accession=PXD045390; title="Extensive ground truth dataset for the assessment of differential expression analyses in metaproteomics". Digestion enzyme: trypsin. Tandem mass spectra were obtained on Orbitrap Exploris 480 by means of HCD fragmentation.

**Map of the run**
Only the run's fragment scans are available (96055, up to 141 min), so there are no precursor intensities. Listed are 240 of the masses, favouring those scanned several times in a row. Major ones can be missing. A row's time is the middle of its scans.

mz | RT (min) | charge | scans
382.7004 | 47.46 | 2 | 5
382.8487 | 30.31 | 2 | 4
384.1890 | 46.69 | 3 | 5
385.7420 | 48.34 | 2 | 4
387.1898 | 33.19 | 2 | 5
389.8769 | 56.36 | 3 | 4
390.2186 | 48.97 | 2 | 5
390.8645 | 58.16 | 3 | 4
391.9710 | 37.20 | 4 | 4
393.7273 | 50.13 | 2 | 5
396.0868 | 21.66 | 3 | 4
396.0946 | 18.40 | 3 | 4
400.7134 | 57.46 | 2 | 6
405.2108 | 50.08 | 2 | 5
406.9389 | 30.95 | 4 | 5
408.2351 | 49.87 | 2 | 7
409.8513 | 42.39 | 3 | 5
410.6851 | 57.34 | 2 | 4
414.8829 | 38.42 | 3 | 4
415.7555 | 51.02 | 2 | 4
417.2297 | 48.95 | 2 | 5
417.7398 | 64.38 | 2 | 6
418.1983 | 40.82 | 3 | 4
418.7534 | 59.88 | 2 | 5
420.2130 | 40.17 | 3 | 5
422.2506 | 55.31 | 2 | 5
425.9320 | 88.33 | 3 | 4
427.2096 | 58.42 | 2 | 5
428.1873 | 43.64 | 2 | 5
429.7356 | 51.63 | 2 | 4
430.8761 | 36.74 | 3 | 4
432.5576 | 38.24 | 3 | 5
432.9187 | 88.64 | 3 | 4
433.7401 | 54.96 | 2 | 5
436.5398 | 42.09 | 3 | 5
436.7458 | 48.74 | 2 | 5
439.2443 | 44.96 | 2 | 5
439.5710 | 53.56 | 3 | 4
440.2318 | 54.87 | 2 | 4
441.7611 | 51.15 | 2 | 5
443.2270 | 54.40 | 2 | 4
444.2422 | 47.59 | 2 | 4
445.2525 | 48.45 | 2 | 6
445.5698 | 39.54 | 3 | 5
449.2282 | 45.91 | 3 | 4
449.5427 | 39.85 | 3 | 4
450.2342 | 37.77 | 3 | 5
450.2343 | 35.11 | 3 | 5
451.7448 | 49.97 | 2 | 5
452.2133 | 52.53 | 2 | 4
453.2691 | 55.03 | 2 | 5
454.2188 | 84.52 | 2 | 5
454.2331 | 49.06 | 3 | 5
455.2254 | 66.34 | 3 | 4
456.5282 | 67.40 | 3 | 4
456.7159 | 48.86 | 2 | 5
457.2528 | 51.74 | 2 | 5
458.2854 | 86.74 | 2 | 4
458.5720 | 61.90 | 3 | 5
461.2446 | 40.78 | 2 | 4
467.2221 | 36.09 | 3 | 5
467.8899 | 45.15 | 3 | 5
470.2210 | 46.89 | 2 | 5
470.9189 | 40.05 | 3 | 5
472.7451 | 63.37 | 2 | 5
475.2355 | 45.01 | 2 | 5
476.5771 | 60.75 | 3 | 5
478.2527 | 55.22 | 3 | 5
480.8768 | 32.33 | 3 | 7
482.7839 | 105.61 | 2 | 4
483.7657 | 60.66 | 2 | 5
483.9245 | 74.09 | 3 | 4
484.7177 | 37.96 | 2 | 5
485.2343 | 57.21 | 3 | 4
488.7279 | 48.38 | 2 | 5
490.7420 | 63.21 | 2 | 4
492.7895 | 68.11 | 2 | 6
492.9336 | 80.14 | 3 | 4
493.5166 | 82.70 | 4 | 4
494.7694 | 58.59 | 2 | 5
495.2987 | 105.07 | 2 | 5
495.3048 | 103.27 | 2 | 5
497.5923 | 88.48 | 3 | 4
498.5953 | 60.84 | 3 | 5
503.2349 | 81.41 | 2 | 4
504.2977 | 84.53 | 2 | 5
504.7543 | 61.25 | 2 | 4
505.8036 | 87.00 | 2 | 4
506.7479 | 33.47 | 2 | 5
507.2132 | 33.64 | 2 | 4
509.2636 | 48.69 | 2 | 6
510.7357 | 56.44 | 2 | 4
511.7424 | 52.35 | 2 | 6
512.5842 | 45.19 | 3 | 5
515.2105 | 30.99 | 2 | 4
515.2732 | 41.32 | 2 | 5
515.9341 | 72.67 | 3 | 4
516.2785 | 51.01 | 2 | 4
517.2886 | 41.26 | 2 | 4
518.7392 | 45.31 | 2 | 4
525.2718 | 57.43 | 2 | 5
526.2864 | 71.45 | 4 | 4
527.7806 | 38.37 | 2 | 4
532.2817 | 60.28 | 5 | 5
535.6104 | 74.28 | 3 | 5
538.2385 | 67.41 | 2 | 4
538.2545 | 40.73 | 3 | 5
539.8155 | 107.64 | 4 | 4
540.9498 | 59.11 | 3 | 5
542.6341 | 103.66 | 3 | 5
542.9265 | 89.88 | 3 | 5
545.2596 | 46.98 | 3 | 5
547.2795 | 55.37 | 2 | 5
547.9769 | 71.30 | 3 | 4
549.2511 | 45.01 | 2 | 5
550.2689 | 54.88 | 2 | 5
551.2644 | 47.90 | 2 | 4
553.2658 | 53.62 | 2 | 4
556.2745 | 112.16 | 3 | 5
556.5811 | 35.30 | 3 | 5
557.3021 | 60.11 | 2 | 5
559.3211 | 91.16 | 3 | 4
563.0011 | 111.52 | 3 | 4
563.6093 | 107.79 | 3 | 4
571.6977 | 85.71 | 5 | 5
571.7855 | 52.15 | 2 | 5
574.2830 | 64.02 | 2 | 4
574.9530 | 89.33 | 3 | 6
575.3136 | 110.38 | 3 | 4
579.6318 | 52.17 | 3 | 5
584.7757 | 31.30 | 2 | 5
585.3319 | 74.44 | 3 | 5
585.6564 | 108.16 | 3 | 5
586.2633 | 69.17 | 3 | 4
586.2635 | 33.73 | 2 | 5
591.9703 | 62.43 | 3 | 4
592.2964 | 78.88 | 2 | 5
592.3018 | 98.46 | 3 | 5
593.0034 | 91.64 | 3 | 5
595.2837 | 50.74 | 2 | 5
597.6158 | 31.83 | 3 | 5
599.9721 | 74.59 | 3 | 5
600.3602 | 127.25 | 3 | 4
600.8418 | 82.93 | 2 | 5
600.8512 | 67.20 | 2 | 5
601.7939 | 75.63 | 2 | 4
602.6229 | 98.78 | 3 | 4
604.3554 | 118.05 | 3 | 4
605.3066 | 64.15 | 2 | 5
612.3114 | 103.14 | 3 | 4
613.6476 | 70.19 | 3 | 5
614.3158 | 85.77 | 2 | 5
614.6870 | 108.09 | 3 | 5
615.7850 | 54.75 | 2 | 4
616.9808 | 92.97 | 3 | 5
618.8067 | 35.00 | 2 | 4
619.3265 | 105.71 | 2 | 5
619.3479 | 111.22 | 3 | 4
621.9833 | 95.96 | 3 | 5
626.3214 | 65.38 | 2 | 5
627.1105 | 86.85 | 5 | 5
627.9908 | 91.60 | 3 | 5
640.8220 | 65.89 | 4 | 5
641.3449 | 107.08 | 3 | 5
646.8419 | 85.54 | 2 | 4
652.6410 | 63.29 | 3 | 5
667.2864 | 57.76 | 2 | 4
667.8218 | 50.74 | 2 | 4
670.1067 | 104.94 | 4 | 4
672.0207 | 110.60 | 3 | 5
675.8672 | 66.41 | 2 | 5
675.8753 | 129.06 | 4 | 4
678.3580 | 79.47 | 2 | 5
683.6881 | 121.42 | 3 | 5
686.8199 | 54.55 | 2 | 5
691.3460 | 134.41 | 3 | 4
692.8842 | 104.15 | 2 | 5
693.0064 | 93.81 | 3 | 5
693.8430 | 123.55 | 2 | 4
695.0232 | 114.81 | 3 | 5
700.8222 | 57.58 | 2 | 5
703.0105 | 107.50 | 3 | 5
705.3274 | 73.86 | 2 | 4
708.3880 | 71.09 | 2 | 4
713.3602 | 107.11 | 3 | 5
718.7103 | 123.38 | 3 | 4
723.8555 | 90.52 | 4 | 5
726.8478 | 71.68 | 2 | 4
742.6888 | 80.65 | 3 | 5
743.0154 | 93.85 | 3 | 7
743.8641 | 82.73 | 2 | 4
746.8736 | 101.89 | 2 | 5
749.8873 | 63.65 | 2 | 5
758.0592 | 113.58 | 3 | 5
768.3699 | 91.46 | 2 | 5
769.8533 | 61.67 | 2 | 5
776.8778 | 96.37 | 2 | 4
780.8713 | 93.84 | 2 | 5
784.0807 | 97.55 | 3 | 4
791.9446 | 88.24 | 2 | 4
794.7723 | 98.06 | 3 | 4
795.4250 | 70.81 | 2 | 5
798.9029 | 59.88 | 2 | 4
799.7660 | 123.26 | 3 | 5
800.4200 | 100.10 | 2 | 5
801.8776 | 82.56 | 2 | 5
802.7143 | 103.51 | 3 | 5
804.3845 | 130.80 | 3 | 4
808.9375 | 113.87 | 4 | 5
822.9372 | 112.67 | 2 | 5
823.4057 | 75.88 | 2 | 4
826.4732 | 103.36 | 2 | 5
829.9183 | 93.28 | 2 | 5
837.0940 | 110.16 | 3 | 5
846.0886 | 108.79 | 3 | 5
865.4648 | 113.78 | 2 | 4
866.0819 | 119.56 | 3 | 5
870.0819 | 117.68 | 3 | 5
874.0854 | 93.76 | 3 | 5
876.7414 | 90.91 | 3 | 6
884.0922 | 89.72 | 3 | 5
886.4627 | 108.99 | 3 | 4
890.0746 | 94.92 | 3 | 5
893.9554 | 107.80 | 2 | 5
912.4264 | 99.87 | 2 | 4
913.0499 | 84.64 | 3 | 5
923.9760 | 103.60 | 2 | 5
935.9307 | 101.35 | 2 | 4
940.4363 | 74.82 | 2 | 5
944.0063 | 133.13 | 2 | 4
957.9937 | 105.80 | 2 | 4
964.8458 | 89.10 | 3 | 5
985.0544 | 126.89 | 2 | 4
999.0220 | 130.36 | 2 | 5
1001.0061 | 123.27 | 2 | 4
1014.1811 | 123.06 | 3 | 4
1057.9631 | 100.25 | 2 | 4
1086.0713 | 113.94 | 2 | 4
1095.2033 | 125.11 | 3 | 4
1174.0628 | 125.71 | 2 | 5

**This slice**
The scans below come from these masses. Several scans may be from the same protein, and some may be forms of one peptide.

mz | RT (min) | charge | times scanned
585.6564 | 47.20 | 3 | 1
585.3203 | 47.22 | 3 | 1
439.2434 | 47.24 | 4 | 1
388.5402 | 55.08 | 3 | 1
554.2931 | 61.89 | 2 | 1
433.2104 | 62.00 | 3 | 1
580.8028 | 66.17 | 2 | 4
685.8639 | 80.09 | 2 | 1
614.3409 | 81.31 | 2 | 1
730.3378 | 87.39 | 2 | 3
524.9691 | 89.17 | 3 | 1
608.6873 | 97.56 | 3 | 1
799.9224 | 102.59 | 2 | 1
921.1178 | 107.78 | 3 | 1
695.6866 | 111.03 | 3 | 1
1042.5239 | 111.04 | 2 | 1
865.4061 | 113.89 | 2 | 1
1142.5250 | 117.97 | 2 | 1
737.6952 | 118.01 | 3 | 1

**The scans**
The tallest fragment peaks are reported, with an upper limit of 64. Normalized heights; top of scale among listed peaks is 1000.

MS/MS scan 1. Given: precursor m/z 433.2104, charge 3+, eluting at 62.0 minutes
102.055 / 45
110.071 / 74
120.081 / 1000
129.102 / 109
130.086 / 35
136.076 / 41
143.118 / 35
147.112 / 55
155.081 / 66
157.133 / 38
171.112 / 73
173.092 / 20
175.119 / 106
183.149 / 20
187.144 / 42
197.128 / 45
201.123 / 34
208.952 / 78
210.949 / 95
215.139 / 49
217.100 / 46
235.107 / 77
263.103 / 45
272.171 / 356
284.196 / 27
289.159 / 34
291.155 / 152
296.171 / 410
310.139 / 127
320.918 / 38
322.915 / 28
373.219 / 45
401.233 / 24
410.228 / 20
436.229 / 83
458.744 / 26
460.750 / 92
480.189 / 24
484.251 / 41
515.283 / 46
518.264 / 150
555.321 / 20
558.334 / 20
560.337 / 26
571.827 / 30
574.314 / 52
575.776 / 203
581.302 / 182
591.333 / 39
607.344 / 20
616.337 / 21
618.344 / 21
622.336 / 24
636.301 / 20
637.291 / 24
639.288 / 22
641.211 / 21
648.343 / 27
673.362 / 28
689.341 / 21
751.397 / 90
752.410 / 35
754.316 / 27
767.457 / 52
Suggested sequence: FDDTLDPYRR
Certainty: high, 99%
Protein: General stress protein 17M-like domain-containing protein (RL1164, Q1MK49, Rhizobium johnstonii)
Fragment assignments: {"y1": 175.119, "y4": 591.333, "y4^2": 296.171, "y6^2": 410.228, "y7^2": 460.750, "y8^2": 518.264, "y9^2": 575.776, "b2": 263.103, "y4-NH3": 574.314, "y5-NH3": 689.341, "a2": 235.107, "int(TL-CO)": 187.144, "int(TL-H2O)": 197.128, "int(TL)": 215.139, "F immonium": 120.081, "Y immonium": 136.076}

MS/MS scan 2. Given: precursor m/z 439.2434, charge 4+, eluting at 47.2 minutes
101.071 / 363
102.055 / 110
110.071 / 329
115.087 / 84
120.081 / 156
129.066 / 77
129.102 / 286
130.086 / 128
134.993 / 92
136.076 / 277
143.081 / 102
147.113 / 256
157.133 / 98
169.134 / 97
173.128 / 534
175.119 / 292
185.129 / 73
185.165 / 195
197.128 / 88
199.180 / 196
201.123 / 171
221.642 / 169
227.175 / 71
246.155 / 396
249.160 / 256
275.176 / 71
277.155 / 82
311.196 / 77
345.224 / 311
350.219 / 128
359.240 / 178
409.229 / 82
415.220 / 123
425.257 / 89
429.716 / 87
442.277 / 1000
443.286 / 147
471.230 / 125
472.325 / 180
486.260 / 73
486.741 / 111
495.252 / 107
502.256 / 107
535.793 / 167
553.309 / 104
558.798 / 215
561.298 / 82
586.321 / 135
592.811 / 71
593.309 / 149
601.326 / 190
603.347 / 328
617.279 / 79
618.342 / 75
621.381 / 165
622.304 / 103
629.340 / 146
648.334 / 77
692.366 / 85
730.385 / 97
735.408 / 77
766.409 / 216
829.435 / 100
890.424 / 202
Suggested sequence: LVHGGIDHIQNQPVAR
Certainty: high, 99%
Protein: Methionine import ATP-binding protein MetN (metN, Q1M8E0, Rhizobium johnstonii)
Fragment assignments: {"y1": 175.119, "y2": 246.155, "y3": 345.224, "y4": 442.277, "y4^2": 221.642, "b3": 350.219, "b7": 692.366, "b8": 829.435, "b8^2": 415.220, "b10^2": 535.793, "b11^2": 592.811, "y5-NH3": 553.309, "y5-NH3^2": 277.155, "b12-NH3^2": 648.334, "a2": 185.165, "Q immonium": 101.071, "H immonium": 110.071}

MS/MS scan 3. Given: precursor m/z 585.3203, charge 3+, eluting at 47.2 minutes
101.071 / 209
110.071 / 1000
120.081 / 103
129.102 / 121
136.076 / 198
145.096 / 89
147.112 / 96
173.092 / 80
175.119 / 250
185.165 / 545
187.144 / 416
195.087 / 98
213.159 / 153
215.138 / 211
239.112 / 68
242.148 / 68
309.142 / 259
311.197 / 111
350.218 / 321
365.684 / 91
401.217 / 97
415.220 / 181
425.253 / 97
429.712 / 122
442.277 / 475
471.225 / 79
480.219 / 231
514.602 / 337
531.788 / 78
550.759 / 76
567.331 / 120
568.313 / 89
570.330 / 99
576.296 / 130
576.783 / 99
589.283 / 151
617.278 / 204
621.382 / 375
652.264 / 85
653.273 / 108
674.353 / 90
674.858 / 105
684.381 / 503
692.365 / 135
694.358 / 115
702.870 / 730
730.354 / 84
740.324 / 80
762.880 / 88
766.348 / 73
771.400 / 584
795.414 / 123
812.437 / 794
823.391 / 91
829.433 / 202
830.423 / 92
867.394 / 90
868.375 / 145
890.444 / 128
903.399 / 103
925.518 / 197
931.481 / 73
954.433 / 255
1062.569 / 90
Same neutral mass as scan 2, at another charge and at about the same time. The peaks in common include that scan's b3, b7, b8, b8^2, y1 and y4.
Suggested sequence: LVHGGIDHIQNQPVAR
Certainty: high, 99%
Protein: Methionine import ATP-binding protein MetN (metN, Q1M8E0, Rhizobium johnstonii)
Fragment assignments: {"y1": 175.119, "y4": 442.277, "y5": 570.330, "y6": 684.381, "y7": 812.437, "y8": 925.518, "y9": 1062.569, "y9^2": 531.788, "y12^2": 674.353, "y13^2": 702.870, "y14^2": 771.400, "y14^3": 514.602, "b2": 213.159, "b3": 350.218, "b7": 692.365, "b8": 829.433, "b8^2": 415.220, "y4-NH3": 425.253, "y7-NH3": 795.414, "y13-NH3^2": 694.358, "y14-NH3^2": 762.880, "a2": 185.165, "int(HG)": 195.087, "int(IQ)": 242.148, "Q immonium": 101.071, "H immonium": 110.071, "y12^2 13C": 674.858}

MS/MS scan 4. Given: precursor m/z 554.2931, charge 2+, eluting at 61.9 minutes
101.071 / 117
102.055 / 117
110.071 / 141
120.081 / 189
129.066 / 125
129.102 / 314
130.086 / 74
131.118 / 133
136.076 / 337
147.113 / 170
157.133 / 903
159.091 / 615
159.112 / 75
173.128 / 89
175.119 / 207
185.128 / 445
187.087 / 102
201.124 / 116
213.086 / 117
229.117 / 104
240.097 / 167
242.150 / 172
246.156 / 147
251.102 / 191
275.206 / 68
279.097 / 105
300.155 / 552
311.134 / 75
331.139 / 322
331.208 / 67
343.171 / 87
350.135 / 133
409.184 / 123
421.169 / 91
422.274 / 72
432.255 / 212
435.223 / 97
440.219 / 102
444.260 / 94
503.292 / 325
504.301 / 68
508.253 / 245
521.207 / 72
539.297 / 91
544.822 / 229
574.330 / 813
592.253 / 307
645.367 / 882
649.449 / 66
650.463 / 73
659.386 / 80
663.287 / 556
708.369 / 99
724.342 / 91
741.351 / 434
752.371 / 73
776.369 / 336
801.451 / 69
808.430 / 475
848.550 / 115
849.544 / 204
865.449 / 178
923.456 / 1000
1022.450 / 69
Suggested sequence: ALDYAAATGVR
Certainty: high, 99%
Protein: Hydroxypyruvate isomerase (pRL120615, Q1M3J9, Rhizobium johnstonii)
Fragment assignments: {"y1": 175.119, "y3": 331.208, "y4": 432.255, "y5": 503.292, "y6": 574.330, "y7": 645.367, "y8": 808.430, "y9": 923.456, "b2": 185.128, "b3": 300.155, "a2": 157.133, "int(LD-CO)": 201.124, "int(LD)": 229.117, "int(DY-CO)": 251.102, "int(DY)": 279.097, "int(DYA)": 350.135, "int(DYAA)": 421.169, "Y immonium": 136.076}
Likely co-fragmented peptide: RGEPVSDPDSIVSM[Oxidation]R/3 at m/z 554.27, with b3 343.171, y3 409.184, y4 508.253, y6 708.369, b7 741.351

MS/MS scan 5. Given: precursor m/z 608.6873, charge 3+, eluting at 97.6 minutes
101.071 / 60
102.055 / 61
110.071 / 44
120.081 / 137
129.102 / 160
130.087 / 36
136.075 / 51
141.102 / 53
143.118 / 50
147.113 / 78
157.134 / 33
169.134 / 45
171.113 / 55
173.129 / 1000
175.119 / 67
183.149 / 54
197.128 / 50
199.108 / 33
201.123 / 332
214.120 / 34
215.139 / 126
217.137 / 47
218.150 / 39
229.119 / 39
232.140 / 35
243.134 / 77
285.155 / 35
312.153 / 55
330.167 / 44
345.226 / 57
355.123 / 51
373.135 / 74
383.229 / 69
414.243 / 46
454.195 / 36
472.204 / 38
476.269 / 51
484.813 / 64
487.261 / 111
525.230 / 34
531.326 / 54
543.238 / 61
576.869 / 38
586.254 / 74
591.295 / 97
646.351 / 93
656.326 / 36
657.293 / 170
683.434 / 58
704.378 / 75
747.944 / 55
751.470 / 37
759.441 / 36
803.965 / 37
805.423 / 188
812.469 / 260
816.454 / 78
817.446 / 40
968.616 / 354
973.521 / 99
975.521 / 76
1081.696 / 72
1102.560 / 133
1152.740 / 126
Suggested sequence: TVEENVALPLKIEGLAK
Certainty: high, 99%
Protein: Methionine import ATP-binding protein MetN (metN, Q1M8E0, Rhizobium johnstonii)
Fragment assignments: {"y1": 147.113, "y2": 218.150, "y9": 968.616, "y9^2": 484.813, "y10": 1081.696, "y11": 1152.740, "y11^2": 576.869, "y13^2": 683.434, "y14^2": 747.944, "y15^2": 812.469, "b2": 201.123, "b3": 330.167, "b15^2": 803.965, "y1-H2O": 129.102, "y1-NH3": 130.087, "b3-H2O": 312.153, "a2": 173.129, "int(VA-CO)": 143.118, "int(VA)": 171.113, "int(NV)": 214.120, "int(IE-CO)": 215.139, "int(VE)": 229.119, "int(IE)": 243.134, "int(NVA)": 285.155, "int(EEN-H2O)": 355.123, "int(EEN)": 373.135, "int(VEEN)": 472.204, "E immonium": 102.055}
Likely co-fragmented peptide: ESPIHSLATAGLDSVGIR/3 at m/z 608.32, with y1 175.119, y3 345.226, y5 531.326, y6 646.351, y7 759.441, y8 816.454

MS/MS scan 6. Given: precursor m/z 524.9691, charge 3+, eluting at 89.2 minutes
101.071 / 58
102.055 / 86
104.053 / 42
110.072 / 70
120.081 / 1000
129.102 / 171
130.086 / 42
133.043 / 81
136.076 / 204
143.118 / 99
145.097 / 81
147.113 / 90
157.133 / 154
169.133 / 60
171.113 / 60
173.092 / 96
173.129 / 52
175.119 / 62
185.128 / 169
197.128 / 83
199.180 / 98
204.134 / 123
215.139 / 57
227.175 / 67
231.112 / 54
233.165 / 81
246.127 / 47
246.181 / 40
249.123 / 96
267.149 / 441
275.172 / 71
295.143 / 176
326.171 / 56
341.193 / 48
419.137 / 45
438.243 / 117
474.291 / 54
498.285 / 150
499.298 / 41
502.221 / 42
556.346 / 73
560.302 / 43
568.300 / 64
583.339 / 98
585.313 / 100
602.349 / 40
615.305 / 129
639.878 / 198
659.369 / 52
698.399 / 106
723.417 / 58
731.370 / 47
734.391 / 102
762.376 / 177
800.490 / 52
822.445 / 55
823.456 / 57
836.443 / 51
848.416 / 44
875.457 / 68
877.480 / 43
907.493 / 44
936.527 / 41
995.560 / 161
Suggested sequence: FFIAVPARDPALAGK
Certainty: high, 99%
Protein: Methionine import ATP-binding protein MetN (metN, Q1M8E0, Rhizobium johnstonii)
Fragment assignments: {"y1": 147.113, "y2": 204.134, "y3": 275.172, "y6": 556.346, "y10": 995.560, "y10^2": 498.285, "y12^2": 583.339, "y13^2": 639.878, "b2": 295.143, "y1-H2O": 129.102, "y1-NH3": 130.086, "a2": 267.149, "F immonium": 120.081}

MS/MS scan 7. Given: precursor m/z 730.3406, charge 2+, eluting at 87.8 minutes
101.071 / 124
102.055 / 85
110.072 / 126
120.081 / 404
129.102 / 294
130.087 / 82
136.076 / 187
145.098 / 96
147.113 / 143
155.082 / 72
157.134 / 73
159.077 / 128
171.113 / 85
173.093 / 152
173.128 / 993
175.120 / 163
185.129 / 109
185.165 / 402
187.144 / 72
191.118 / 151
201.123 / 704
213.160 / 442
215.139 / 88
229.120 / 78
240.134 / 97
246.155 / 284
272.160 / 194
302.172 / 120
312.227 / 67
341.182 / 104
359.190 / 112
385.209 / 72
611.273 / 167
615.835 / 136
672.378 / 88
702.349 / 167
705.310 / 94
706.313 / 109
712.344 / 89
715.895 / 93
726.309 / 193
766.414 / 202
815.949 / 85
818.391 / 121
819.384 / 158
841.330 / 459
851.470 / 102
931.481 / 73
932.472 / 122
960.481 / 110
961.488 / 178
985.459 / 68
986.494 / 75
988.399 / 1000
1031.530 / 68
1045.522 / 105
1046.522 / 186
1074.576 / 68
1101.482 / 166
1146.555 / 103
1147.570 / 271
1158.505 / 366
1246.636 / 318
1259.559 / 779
Suggested sequence: TVTGLFDDYSDAR
Certainty: high, 99%
Protein: General stress protein 17M-like domain-containing protein (RL1164, Q1MK49, Rhizobium johnstonii)
Fragment assignments: {"y1": 175.120, "y2": 246.155, "y5": 611.273, "y6": 726.309, "y7": 841.330, "y8": 988.399, "y9": 1101.482, "y10": 1158.505, "y11": 1259.559, "b2": 201.123, "b3": 302.172, "b4": 359.190, "b4-H2O": 341.182, "a2": 173.128, "int(TG)": 159.077, "int(GL)": 171.113, "int(TGL)": 272.160, "F immonium": 120.081, "Y immonium": 136.076}
Likely co-fragmented peptide: IVVTNLLNEDAEK/2 at m/z 729.39, with y1 147.113, b2 213.160, b3 312.227, y7 818.391, y9 1045.522, y10 1146.555

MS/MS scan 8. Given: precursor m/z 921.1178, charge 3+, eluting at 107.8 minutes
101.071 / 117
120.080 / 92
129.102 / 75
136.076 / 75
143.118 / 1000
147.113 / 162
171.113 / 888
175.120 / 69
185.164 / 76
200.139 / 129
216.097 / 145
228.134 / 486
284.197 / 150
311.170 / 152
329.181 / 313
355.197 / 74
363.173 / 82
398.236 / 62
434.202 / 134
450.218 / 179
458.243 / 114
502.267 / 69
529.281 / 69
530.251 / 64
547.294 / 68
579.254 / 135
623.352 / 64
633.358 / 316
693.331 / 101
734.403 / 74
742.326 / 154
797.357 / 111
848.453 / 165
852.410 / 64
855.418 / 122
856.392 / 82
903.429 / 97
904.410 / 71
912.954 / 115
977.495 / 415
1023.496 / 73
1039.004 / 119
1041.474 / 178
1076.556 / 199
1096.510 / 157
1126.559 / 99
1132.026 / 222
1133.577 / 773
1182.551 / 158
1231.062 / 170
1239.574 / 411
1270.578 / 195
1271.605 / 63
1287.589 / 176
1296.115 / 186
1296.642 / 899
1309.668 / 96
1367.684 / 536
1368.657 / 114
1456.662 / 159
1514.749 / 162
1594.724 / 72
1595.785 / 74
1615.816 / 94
Suggested sequence: AVINTADLQLEHWTQGELYESTDK
Certainty: high, 99%
Protein: Cupin type-2 domain-containing protein (RL1630, Q1MIT5, Rhizobium johnstonii)
Fragment assignments: {"y1": 147.113, "y4": 450.218, "y6": 742.326, "y9": 1041.474, "y11": 1270.578, "y12": 1456.662, "y13^2": 797.357, "y17^2": 1039.004, "y18^2": 1096.510, "y19^2": 1132.026, "y20^2": 1182.551, "y21^2": 1239.574, "y22^2": 1296.115, "b2": 171.113, "b3": 284.197, "b4": 398.236, "y1-H2O": 129.102, "y21-NH3^2": 1231.062, "a2": 143.118, "int(NT)": 216.097, "Q immonium": 101.071, "Y immonium": 136.076}
Likely co-fragmented peptide: INTFAYGVENTPEFLK/2 at m/z 921.97, with b2 228.134, b3 329.181, y5 633.358, y6 734.403, y7 848.453, y8 977.495, y9 1076.556, y10 1133.577, y11 1296.642, y12 1367.684, y13 1514.749

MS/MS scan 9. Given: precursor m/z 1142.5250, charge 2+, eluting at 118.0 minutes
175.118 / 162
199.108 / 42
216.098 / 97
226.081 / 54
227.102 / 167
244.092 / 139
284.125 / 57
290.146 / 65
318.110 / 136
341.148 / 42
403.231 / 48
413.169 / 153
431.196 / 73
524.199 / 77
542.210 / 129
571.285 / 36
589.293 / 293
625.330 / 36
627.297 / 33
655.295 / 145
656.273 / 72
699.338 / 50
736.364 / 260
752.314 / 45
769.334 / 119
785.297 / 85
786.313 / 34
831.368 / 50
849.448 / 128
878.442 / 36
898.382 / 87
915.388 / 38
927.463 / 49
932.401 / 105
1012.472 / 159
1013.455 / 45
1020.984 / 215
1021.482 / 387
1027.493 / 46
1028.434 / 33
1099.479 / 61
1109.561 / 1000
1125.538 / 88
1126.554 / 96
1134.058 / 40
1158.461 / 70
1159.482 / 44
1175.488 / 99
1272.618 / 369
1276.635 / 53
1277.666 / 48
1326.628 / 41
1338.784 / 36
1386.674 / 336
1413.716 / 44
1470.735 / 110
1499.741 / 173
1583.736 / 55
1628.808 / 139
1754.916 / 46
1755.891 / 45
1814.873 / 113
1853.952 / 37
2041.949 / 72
Suggested sequence: NEPEGEELNYPYLFGEIDR
Certainty: high, 99%
Protein: Hydroxypyruvate isomerase (pRL120615, Q1M3J9, Rhizobium johnstonii)
Fragment assignments: {"y1": 175.118, "y2": 290.146, "y3": 403.231, "y5": 589.293, "y6": 736.364, "y7": 849.448, "y9": 1109.561, "y10": 1272.618, "y11": 1386.674, "y12": 1499.741, "y13": 1628.808, "y15": 1814.873, "y17^2": 1020.984, "b2": 244.092, "b3": 341.148, "b7": 785.297, "b8": 898.382, "b10": 1175.488, "y5-H2O": 571.285, "y17-NH3^2": 1012.472, "b2-H2O": 226.081, "b10-NH3": 1158.461, "a2": 216.098, "int(EP-CO)": 199.108, "int(EP)": 227.102, "int(PEG)": 284.125, "int(EPEG)": 413.169, "int(PEGEE)": 542.210, "int(PEGEEL)": 655.295, "y17^2 13C": 1021.482}

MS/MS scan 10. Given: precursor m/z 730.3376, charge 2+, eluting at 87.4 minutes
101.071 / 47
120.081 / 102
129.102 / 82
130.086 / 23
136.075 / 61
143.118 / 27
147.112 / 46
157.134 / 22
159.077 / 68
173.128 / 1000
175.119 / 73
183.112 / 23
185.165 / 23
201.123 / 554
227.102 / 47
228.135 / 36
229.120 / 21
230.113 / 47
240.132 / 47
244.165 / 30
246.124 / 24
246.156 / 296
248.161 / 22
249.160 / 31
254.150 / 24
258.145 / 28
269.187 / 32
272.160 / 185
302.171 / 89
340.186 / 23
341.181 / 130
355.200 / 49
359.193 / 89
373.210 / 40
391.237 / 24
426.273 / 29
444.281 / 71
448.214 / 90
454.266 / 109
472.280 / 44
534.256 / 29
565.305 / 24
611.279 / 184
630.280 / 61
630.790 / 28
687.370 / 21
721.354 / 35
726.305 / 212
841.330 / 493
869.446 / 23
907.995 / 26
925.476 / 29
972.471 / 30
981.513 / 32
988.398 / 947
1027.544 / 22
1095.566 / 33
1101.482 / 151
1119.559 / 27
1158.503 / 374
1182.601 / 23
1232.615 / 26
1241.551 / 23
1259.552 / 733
The same precursor as scan 7 and at about the same time. Shared peaks include scan 7's y2, y5, y6, y7, y8, y9, y10 and y11.
Suggested sequence: TVTGLFDDYSDAR
Certainty: high, 99%
Protein: General stress protein 17M-like domain-containing protein (RL1164, Q1MK49, Rhizobium johnstonii)
Fragment assignments: {"y1": 175.119, "y2": 246.156, "y4": 448.214, "y5": 611.279, "y6": 726.305, "y7": 841.330, "y8": 988.398, "y9": 1101.482, "y10": 1158.503, "y11": 1259.552, "y11^2": 630.280, "b2": 201.123, "b3": 302.171, "b4": 359.193, "b5": 472.280, "y11-H2O": 1241.551, "b2-H2O": 183.112, "b4-H2O": 341.181, "b5-H2O": 454.266, "a2": 173.128, "a5": 444.281, "int(TG)": 159.077, "int(VTG-H2O)": 240.132, "int(TGL-H2O)": 254.150, "int(VTG)": 258.145, "int(TGL)": 272.160, "F immonium": 120.081, "Y immonium": 136.075}

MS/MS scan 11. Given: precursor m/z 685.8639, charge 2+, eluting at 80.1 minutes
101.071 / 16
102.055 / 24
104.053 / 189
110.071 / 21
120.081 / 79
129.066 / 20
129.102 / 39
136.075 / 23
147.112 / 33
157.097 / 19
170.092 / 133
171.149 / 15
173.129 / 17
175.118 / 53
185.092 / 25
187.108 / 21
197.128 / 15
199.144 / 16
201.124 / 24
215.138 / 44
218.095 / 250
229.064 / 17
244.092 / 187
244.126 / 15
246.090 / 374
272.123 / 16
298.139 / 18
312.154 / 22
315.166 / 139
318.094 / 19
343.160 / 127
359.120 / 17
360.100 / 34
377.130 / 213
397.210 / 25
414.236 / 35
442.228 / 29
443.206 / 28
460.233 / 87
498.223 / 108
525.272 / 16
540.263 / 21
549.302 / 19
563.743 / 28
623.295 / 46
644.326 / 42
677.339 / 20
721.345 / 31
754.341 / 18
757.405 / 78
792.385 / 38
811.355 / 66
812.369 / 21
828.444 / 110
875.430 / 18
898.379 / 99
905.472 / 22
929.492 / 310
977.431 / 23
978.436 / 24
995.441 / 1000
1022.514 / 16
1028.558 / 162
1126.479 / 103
Suggested sequence: no peptide assigned
Several fragments fit a peptide of similar m/z: NMMPSGMYPGMR/2 at m/z 686.29, with y1 175.118, b2 246.090, b3 377.130, y4 460.233, y5 623.295, y6 754.341, y7 811.355, y9 995.441, y10 1126.479

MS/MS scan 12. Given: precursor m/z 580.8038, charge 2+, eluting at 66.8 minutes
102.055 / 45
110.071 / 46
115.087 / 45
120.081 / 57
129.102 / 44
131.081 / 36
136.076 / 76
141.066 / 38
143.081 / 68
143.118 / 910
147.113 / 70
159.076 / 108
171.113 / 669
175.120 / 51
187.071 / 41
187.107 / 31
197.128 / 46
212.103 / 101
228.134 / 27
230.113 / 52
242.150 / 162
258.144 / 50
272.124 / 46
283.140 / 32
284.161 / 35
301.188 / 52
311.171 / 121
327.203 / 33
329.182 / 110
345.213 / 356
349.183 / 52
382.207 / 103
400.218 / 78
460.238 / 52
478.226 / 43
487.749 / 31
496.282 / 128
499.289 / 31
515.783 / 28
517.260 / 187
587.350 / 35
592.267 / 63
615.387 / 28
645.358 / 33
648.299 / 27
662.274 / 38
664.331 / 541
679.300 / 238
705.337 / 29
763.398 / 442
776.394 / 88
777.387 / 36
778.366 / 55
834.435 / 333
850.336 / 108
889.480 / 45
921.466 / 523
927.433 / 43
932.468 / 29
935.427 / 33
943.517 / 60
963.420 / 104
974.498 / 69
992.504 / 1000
Suggested sequence: AAELMQADLAK
Certainty: very low, 25%
Next best: ADSGEILIEGR at M+1 [very low, 10%]
Different peptides fit this precursor.
Protein: Dipeptide binding component of ABC transporter (dppA, Q1ML81, Rhizobium johnstonii), if the peptide is right
Fragment assignments, taking the likeliest candidate: {"y1": 147.113, "y6": 645.358, "y7": 776.394, "y8": 889.480, "b2": 143.081, "b3": 272.124, "y1-H2O": 129.102, "y5-H2O": 499.289, "a2": 115.087, "E immonium": 102.055}

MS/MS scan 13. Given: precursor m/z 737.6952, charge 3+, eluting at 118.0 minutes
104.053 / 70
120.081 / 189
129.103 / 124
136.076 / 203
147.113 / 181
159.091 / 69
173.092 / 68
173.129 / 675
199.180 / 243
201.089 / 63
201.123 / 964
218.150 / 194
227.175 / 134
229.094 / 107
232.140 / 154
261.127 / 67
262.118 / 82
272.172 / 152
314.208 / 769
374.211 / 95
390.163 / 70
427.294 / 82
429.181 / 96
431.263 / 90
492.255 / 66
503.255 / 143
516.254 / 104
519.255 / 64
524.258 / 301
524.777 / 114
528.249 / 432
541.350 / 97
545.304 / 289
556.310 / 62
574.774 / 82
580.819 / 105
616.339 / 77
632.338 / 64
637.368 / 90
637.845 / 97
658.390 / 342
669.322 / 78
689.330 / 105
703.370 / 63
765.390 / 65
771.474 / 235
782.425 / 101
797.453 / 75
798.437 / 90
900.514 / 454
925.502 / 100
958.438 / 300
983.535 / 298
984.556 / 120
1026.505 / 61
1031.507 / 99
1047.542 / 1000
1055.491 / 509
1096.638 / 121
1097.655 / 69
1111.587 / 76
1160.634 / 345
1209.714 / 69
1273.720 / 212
Suggested sequence: NNLQQALFNLPPGDWAAGER
Certainty: fairly high, 90%
Protein: Hydroxypyruvate isomerase (pRL120615, Q1M3J9, Rhizobium johnstonii)
Fragment assignments: {"y5": 503.255, "y6": 689.330, "y9": 958.438, "y10": 1055.491, "y10^2": 528.249, "b2": 229.094, "b6": 669.322, "b7": 782.425, "b7-NH3": 765.390, "b9-NH3": 1026.505, "F immonium": 120.081, "W immonium": 159.091}
Likely co-fragmented peptide: TVLIM[Oxidation]ELINNVAK/2 at m/z 737.42, with y1 147.113, b2 201.123, y2 218.150, b3 314.208, b4 427.294, y4 431.263, y5 545.304, y6 658.390, b6 703.370, y7 771.474, y8 900.514, y10 1160.634, y11 1273.720

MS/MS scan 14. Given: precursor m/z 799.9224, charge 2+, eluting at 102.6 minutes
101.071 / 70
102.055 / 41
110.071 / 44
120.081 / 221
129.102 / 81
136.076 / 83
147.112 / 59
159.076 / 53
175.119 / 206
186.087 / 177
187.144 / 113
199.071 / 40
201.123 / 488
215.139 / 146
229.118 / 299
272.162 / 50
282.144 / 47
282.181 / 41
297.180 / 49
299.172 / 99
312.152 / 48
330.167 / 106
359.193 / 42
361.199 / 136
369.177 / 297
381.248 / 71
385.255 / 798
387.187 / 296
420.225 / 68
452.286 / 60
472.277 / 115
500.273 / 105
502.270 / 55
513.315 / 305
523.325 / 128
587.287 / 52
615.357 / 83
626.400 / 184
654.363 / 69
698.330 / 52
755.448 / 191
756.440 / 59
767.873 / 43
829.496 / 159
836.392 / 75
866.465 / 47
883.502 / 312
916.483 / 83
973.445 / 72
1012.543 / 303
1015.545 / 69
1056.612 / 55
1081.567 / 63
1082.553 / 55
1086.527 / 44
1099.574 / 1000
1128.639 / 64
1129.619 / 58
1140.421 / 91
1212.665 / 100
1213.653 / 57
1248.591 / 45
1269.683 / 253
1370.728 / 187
Suggested sequence: DITGLSEQELQPLR
Certainty: high, 99%
Protein: Methionine import ATP-binding protein MetN (metN, Q1M8E0, Rhizobium johnstonii)
Fragment assignments: {"y1": 175.119, "y3": 385.255, "y4": 513.315, "y5": 626.400, "y6": 755.448, "y7": 883.502, "y8": 1012.543, "y9": 1099.574, "y10": 1212.665, "y11": 1269.683, "y12": 1370.728, "b2": 229.118, "b3": 330.167, "b4": 387.187, "b5": 500.273, "b9": 973.445, "b10": 1086.527, "y7-NH3": 866.465, "y9-H2O": 1081.567, "y9-NH3": 1082.553, "b3-H2O": 312.152, "b4-H2O": 369.177, "b7-H2O": 698.330, "a2": 201.123, "a4": 359.193, "a5": 472.277, "int(TG)": 159.076, "int(IT-CO)": 187.144, "int(IT)": 215.139, "int(ITG)": 272.162, "int(LQPL)": 452.286, "Q immonium": 101.071, "E immonium": 102.055}
Likely co-fragmented peptide: ANLAGGDANITAAQANITILQAQR/3 at m/z 799.09, with b2 186.087, b3 299.172, y4 502.270, y5 615.357, y9 1056.612

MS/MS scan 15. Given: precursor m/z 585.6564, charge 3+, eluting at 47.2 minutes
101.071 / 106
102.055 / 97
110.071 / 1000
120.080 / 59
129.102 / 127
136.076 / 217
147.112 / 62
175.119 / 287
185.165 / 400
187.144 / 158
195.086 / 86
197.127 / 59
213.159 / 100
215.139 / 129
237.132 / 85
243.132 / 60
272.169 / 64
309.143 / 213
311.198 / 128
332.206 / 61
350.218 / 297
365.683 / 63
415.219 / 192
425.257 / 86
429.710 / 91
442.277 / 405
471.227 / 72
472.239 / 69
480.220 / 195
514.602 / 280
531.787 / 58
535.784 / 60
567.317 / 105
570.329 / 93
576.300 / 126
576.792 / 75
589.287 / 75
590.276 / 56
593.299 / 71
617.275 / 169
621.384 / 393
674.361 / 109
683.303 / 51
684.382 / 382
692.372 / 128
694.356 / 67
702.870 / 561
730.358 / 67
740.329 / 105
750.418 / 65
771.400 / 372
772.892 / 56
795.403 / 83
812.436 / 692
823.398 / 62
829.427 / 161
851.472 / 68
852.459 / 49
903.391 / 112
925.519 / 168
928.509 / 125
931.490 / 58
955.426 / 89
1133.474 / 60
Suggested sequence: LVHGGIDHIQNQPVAR at M+1
Certainty: high, 99%
Protein: Methionine import ATP-binding protein MetN (metN, Q1M8E0, Rhizobium johnstonii)
Fragment assignments: {"y1": 175.119, "y4": 442.277, "y6": 684.382, "y7": 812.436, "y8": 925.519, "y12^2": 674.361, "y13^2": 702.870, "y14^2": 771.400, "y14^3": 514.602, "b2": 213.159, "b3": 350.218, "b7": 692.372, "b8": 829.427, "b8^2": 415.219, "y7-NH3": 795.403, "y13-NH3^2": 694.356, "b3-H2O": 332.206, "a2": 185.165, "int(HG)": 195.086, "int(PV)": 197.127, "int(VH)": 237.132, "Q immonium": 101.071, "H immonium": 110.071}

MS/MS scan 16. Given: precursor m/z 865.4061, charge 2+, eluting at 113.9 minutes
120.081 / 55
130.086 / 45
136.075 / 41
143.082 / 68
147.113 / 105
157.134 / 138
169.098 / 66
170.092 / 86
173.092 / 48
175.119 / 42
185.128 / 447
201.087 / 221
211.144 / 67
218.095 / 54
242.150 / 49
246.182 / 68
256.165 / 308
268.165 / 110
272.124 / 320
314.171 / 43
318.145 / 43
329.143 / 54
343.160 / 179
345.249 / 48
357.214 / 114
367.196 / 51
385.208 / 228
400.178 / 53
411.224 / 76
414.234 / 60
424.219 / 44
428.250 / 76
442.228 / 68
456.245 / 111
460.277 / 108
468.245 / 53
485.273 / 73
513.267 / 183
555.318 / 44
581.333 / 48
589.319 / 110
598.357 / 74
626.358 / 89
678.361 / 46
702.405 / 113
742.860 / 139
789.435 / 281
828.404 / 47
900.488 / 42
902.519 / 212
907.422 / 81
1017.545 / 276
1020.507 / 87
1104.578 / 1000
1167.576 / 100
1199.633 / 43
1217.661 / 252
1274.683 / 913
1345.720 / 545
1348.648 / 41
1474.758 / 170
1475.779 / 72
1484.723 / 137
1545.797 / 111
Suggested sequence: NMPGYFLNDFGVAER
Certainty: fairly high, 90%
Protein: Hydroxypyruvate isomerase (pRL120615, Q1M3J9, Rhizobium johnstonii)
Fragment assignments: {"y1": 175.119, "y6": 678.361, "y8": 907.422, "y9": 1020.507, "y10": 1167.576, "y13": 1484.723, "y13^2": 742.860, "a2": 218.095, "F immonium": 120.081, "Y immonium": 136.075}
Likely co-fragmented peptide: LAAEAGLSDLSLEDVVK/2 at m/z 865.46, with y1 147.113, b2 185.128, y2 246.182, b3 256.165, y3 345.249, b4 385.208, b5 456.245, y4 460.277, b6 513.267, y5 589.319, y6 702.405, y7 789.435, b9 828.404, y8 902.519, y9 1017.545, y10 1104.578, y11 1217.661, y12 1274.683, y13 1345.720, y14 1474.758, y15 1545.797

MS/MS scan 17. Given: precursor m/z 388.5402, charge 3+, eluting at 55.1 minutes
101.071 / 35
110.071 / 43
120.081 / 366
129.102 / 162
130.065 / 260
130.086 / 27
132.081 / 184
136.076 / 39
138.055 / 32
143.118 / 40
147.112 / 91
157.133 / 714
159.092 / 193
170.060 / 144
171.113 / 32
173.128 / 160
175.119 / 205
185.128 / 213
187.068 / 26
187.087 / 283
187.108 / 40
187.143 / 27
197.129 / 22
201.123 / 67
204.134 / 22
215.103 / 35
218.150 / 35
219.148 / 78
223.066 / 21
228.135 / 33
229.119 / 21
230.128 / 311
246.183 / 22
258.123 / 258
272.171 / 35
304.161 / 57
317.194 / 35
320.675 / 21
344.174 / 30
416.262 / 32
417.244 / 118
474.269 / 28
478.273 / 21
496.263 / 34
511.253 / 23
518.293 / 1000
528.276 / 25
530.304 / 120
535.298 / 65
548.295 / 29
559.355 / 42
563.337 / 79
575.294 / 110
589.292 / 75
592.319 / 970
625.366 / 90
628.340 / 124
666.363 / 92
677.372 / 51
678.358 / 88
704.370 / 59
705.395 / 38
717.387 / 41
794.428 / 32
Suggested sequence: FDALKADVER
Certainty: low, 50%
Protein: Hydroxypyruvate isomerase (pRL120615, Q1M3J9, Rhizobium johnstonii), if the peptide is right
Fragment assignments: {"y1": 175.119, "y2": 304.161, "y5": 589.292, "y6": 717.387, "b6-H2O": 628.340, "F immonium": 120.081}

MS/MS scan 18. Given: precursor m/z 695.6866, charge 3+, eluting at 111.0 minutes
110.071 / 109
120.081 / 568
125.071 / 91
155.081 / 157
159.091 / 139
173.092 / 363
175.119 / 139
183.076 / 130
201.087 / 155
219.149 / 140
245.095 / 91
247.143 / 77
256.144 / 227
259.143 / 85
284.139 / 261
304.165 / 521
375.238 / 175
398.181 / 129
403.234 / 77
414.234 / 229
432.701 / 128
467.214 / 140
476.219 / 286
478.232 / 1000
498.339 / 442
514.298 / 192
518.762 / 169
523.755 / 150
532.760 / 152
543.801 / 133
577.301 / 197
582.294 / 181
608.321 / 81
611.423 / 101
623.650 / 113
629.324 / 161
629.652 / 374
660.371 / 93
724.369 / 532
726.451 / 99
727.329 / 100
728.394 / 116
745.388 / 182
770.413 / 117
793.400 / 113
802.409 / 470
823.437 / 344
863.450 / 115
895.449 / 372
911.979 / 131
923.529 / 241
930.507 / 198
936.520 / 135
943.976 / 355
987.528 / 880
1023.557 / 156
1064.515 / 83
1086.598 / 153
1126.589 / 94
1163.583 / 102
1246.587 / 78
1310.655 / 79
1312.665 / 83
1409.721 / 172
Suggested sequence: ASEAQAILQGSNWVDPIER at M+1
Certainty: medium, 65%
Protein: General stress protein 17M-like domain-containing protein (RL1164, Q1MK49, Rhizobium johnstonii), if the peptide is right
Fragment assignments: {"y1": 175.119, "y2": 304.165, "y4": 514.298, "y5": 629.324, "y6": 728.394, "y15^2": 863.450, "b9-NH3": 895.449, "W immonium": 159.091}

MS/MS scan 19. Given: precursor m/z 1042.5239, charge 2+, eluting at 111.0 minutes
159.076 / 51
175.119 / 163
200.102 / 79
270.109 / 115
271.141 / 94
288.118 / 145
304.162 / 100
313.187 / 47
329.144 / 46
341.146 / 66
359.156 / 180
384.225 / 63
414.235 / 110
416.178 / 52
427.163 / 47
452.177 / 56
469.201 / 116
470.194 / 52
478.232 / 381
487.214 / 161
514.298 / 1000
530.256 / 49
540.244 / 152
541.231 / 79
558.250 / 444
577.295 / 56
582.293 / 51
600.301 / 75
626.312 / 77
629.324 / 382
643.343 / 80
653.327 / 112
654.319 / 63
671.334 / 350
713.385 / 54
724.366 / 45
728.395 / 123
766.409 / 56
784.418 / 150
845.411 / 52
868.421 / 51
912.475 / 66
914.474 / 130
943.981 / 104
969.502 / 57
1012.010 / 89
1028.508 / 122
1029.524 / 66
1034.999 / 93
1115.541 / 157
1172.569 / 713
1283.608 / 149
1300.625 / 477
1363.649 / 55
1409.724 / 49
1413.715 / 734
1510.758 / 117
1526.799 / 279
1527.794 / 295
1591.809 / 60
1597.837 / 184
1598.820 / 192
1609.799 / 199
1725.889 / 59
Suggested sequence: ASEAQAILQGSNWVDPIER
Certainty: high, 99%
Protein: General stress protein 17M-like domain-containing protein (RL1164, Q1MK49, Rhizobium johnstonii)
Fragment assignments: {"y1": 175.119, "y2": 304.162, "y4": 514.298, "y5": 629.324, "y6": 728.395, "y7": 914.474, "y8": 1028.508, "y9": 1115.541, "y10": 1172.569, "y11": 1300.625, "y12": 1413.715, "y13": 1526.799, "y14": 1597.837, "y15": 1725.889, "b2": 159.076, "b3": 288.118, "b4": 359.156, "b5": 487.214, "b6": 558.250, "b7": 671.334, "b8": 784.418, "b9": 912.475, "b10": 969.502, "y11-NH3": 1283.608, "b3-H2O": 270.109, "b4-H2O": 341.146, "b5-H2O": 469.201, "b5-NH3": 470.194, "b6-H2O": 540.244, "b6-NH3": 541.231, "b7-H2O": 653.327, "b8-H2O": 766.409, "a6": 530.256, "a7": 643.343, "int(AQ)": 200.102, "int(AQA)": 271.141, "int(QAI)": 313.187, "int(EAQ)": 329.144, "int(AQAI)": 384.225, "int(SEAQ)": 416.178, "y13 13C": 1527.794}

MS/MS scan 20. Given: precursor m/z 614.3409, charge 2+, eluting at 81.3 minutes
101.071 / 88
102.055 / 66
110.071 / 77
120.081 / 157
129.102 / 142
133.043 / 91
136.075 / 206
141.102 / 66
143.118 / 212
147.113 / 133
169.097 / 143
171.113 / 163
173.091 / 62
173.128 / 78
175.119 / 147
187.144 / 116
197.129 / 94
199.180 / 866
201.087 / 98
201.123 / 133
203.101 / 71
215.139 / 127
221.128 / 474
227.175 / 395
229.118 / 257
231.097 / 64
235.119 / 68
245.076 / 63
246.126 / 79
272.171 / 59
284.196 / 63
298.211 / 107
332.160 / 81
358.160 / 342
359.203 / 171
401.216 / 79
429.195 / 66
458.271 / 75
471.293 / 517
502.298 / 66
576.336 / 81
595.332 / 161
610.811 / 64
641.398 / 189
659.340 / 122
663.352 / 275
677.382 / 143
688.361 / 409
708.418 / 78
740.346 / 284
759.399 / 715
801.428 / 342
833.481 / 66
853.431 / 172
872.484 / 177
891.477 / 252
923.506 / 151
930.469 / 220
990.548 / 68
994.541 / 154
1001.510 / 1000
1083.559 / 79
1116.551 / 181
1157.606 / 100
Suggested sequence: LIAEC[Carbamidomethyl]GLPNLK
Certainty: high, 99%
Protein: Hydroxypyruvate isomerase (pRL120615, Q1M3J9, Rhizobium johnstonii)
Fragment assignments: {"y1": 147.113, "y4": 471.293, "y6": 641.398, "y7": 801.428, "y7^2": 401.216, "y8": 930.469, "y9": 1001.510, "b2": 227.175, "b3": 298.211, "y1-H2O": 129.102, "a2": 199.180, "E immonium": 102.055, "C(cam) immonium": 133.043}
Likely co-fragmented peptide: IDEIAGEVLDR/2 at m/z 615.32, with y1 175.119, b2 229.118, b3 358.160, y4 502.298, y6 688.361, y7 759.399, y8 872.484, y10 1116.551

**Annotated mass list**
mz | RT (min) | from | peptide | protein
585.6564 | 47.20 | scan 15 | LVHGGIDHIQNQPVAR at M+1 | metN
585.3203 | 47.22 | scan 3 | LVHGGIDHIQNQPVAR | metN
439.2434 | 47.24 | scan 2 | LVHGGIDHIQNQPVAR | metN
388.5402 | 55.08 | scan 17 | FDALKADVER (uncertain) | Hydroxypyruvate isomerase (Q1M3J9), if the peptide is right
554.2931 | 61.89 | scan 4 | ALDYAAATGVR | Hydroxypyruvate isomerase (Q1M3J9)
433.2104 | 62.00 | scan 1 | FDDTLDPYRR | General stress protein 17M-like domain-containing protein (Q1MK49)
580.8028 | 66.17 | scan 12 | AAELMQADLAK (only a guess) | dppA, if the peptide is right
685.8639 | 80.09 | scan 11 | unknown | -
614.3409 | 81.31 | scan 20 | LIAEC[Carbamidomethyl]GLPNLK | Hydroxypyruvate isomerase (Q1M3J9)
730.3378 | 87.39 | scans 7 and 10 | TVTGLFDDYSDAR | General stress protein 17M-like domain-containing protein (Q1MK49)
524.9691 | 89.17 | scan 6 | FFIAVPARDPALAGK | metN
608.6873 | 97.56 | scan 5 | TVEENVALPLKIEGLAK | metN
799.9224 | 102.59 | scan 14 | DITGLSEQELQPLR | metN
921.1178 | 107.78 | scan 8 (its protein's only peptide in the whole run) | AVINTADLQLEHWTQGELYESTDK | Cupin type-2 domain-containing protein (Q1MIT5) (rests on one peptide)
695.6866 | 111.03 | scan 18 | ASEAQAILQGSNWVDPIER at M+1 (uncertain) | General stress protein 17M-like domain-containing protein (Q1MK49), if the peptide is right
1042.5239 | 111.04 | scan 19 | ASEAQAILQGSNWVDPIER | General stress protein 17M-like domain-containing protein (Q1MK49)
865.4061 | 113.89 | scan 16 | NMPGYFLNDFGVAER | Hydroxypyruvate isomerase (Q1M3J9)
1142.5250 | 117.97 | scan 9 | NEPEGEELNYPYLFGEIDR | Hydroxypyruvate isomerase (Q1M3J9)
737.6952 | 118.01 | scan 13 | NNLQQALFNLPPGDWAAGER | Hydroxypyruvate isomerase (Q1M3J9)

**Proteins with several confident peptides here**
- Scans 1, 7, 10 and 19: 3 peptides of General stress protein 17M-like domain-containing protein (RL1164, Q1MK49, Rhizobium johnstonii). These scans cover residues 3-15, 145-163 and 175-184 of its 198 residues. Scan 18 may belong here too.
- Scans 2, 3, 5, 6, 14 and 15: 4 peptides of Methionine import ATP-binding protein MetN (metN, Q1M8E0, Rhizobium johnstonii). These scans cover residues 85-98, 115-131 and 310-340 of its 362 residues.
- Scans 4, 9, 13, 16 and 20: 5 peptides of Hydroxypyruvate isomerase (pRL120615, Q1M3J9, Rhizobium johnstonii). These scans cover residues 52-71, 90-100, 147-172 and 210-228 of its 258 residues. Scan 17 may belong here too.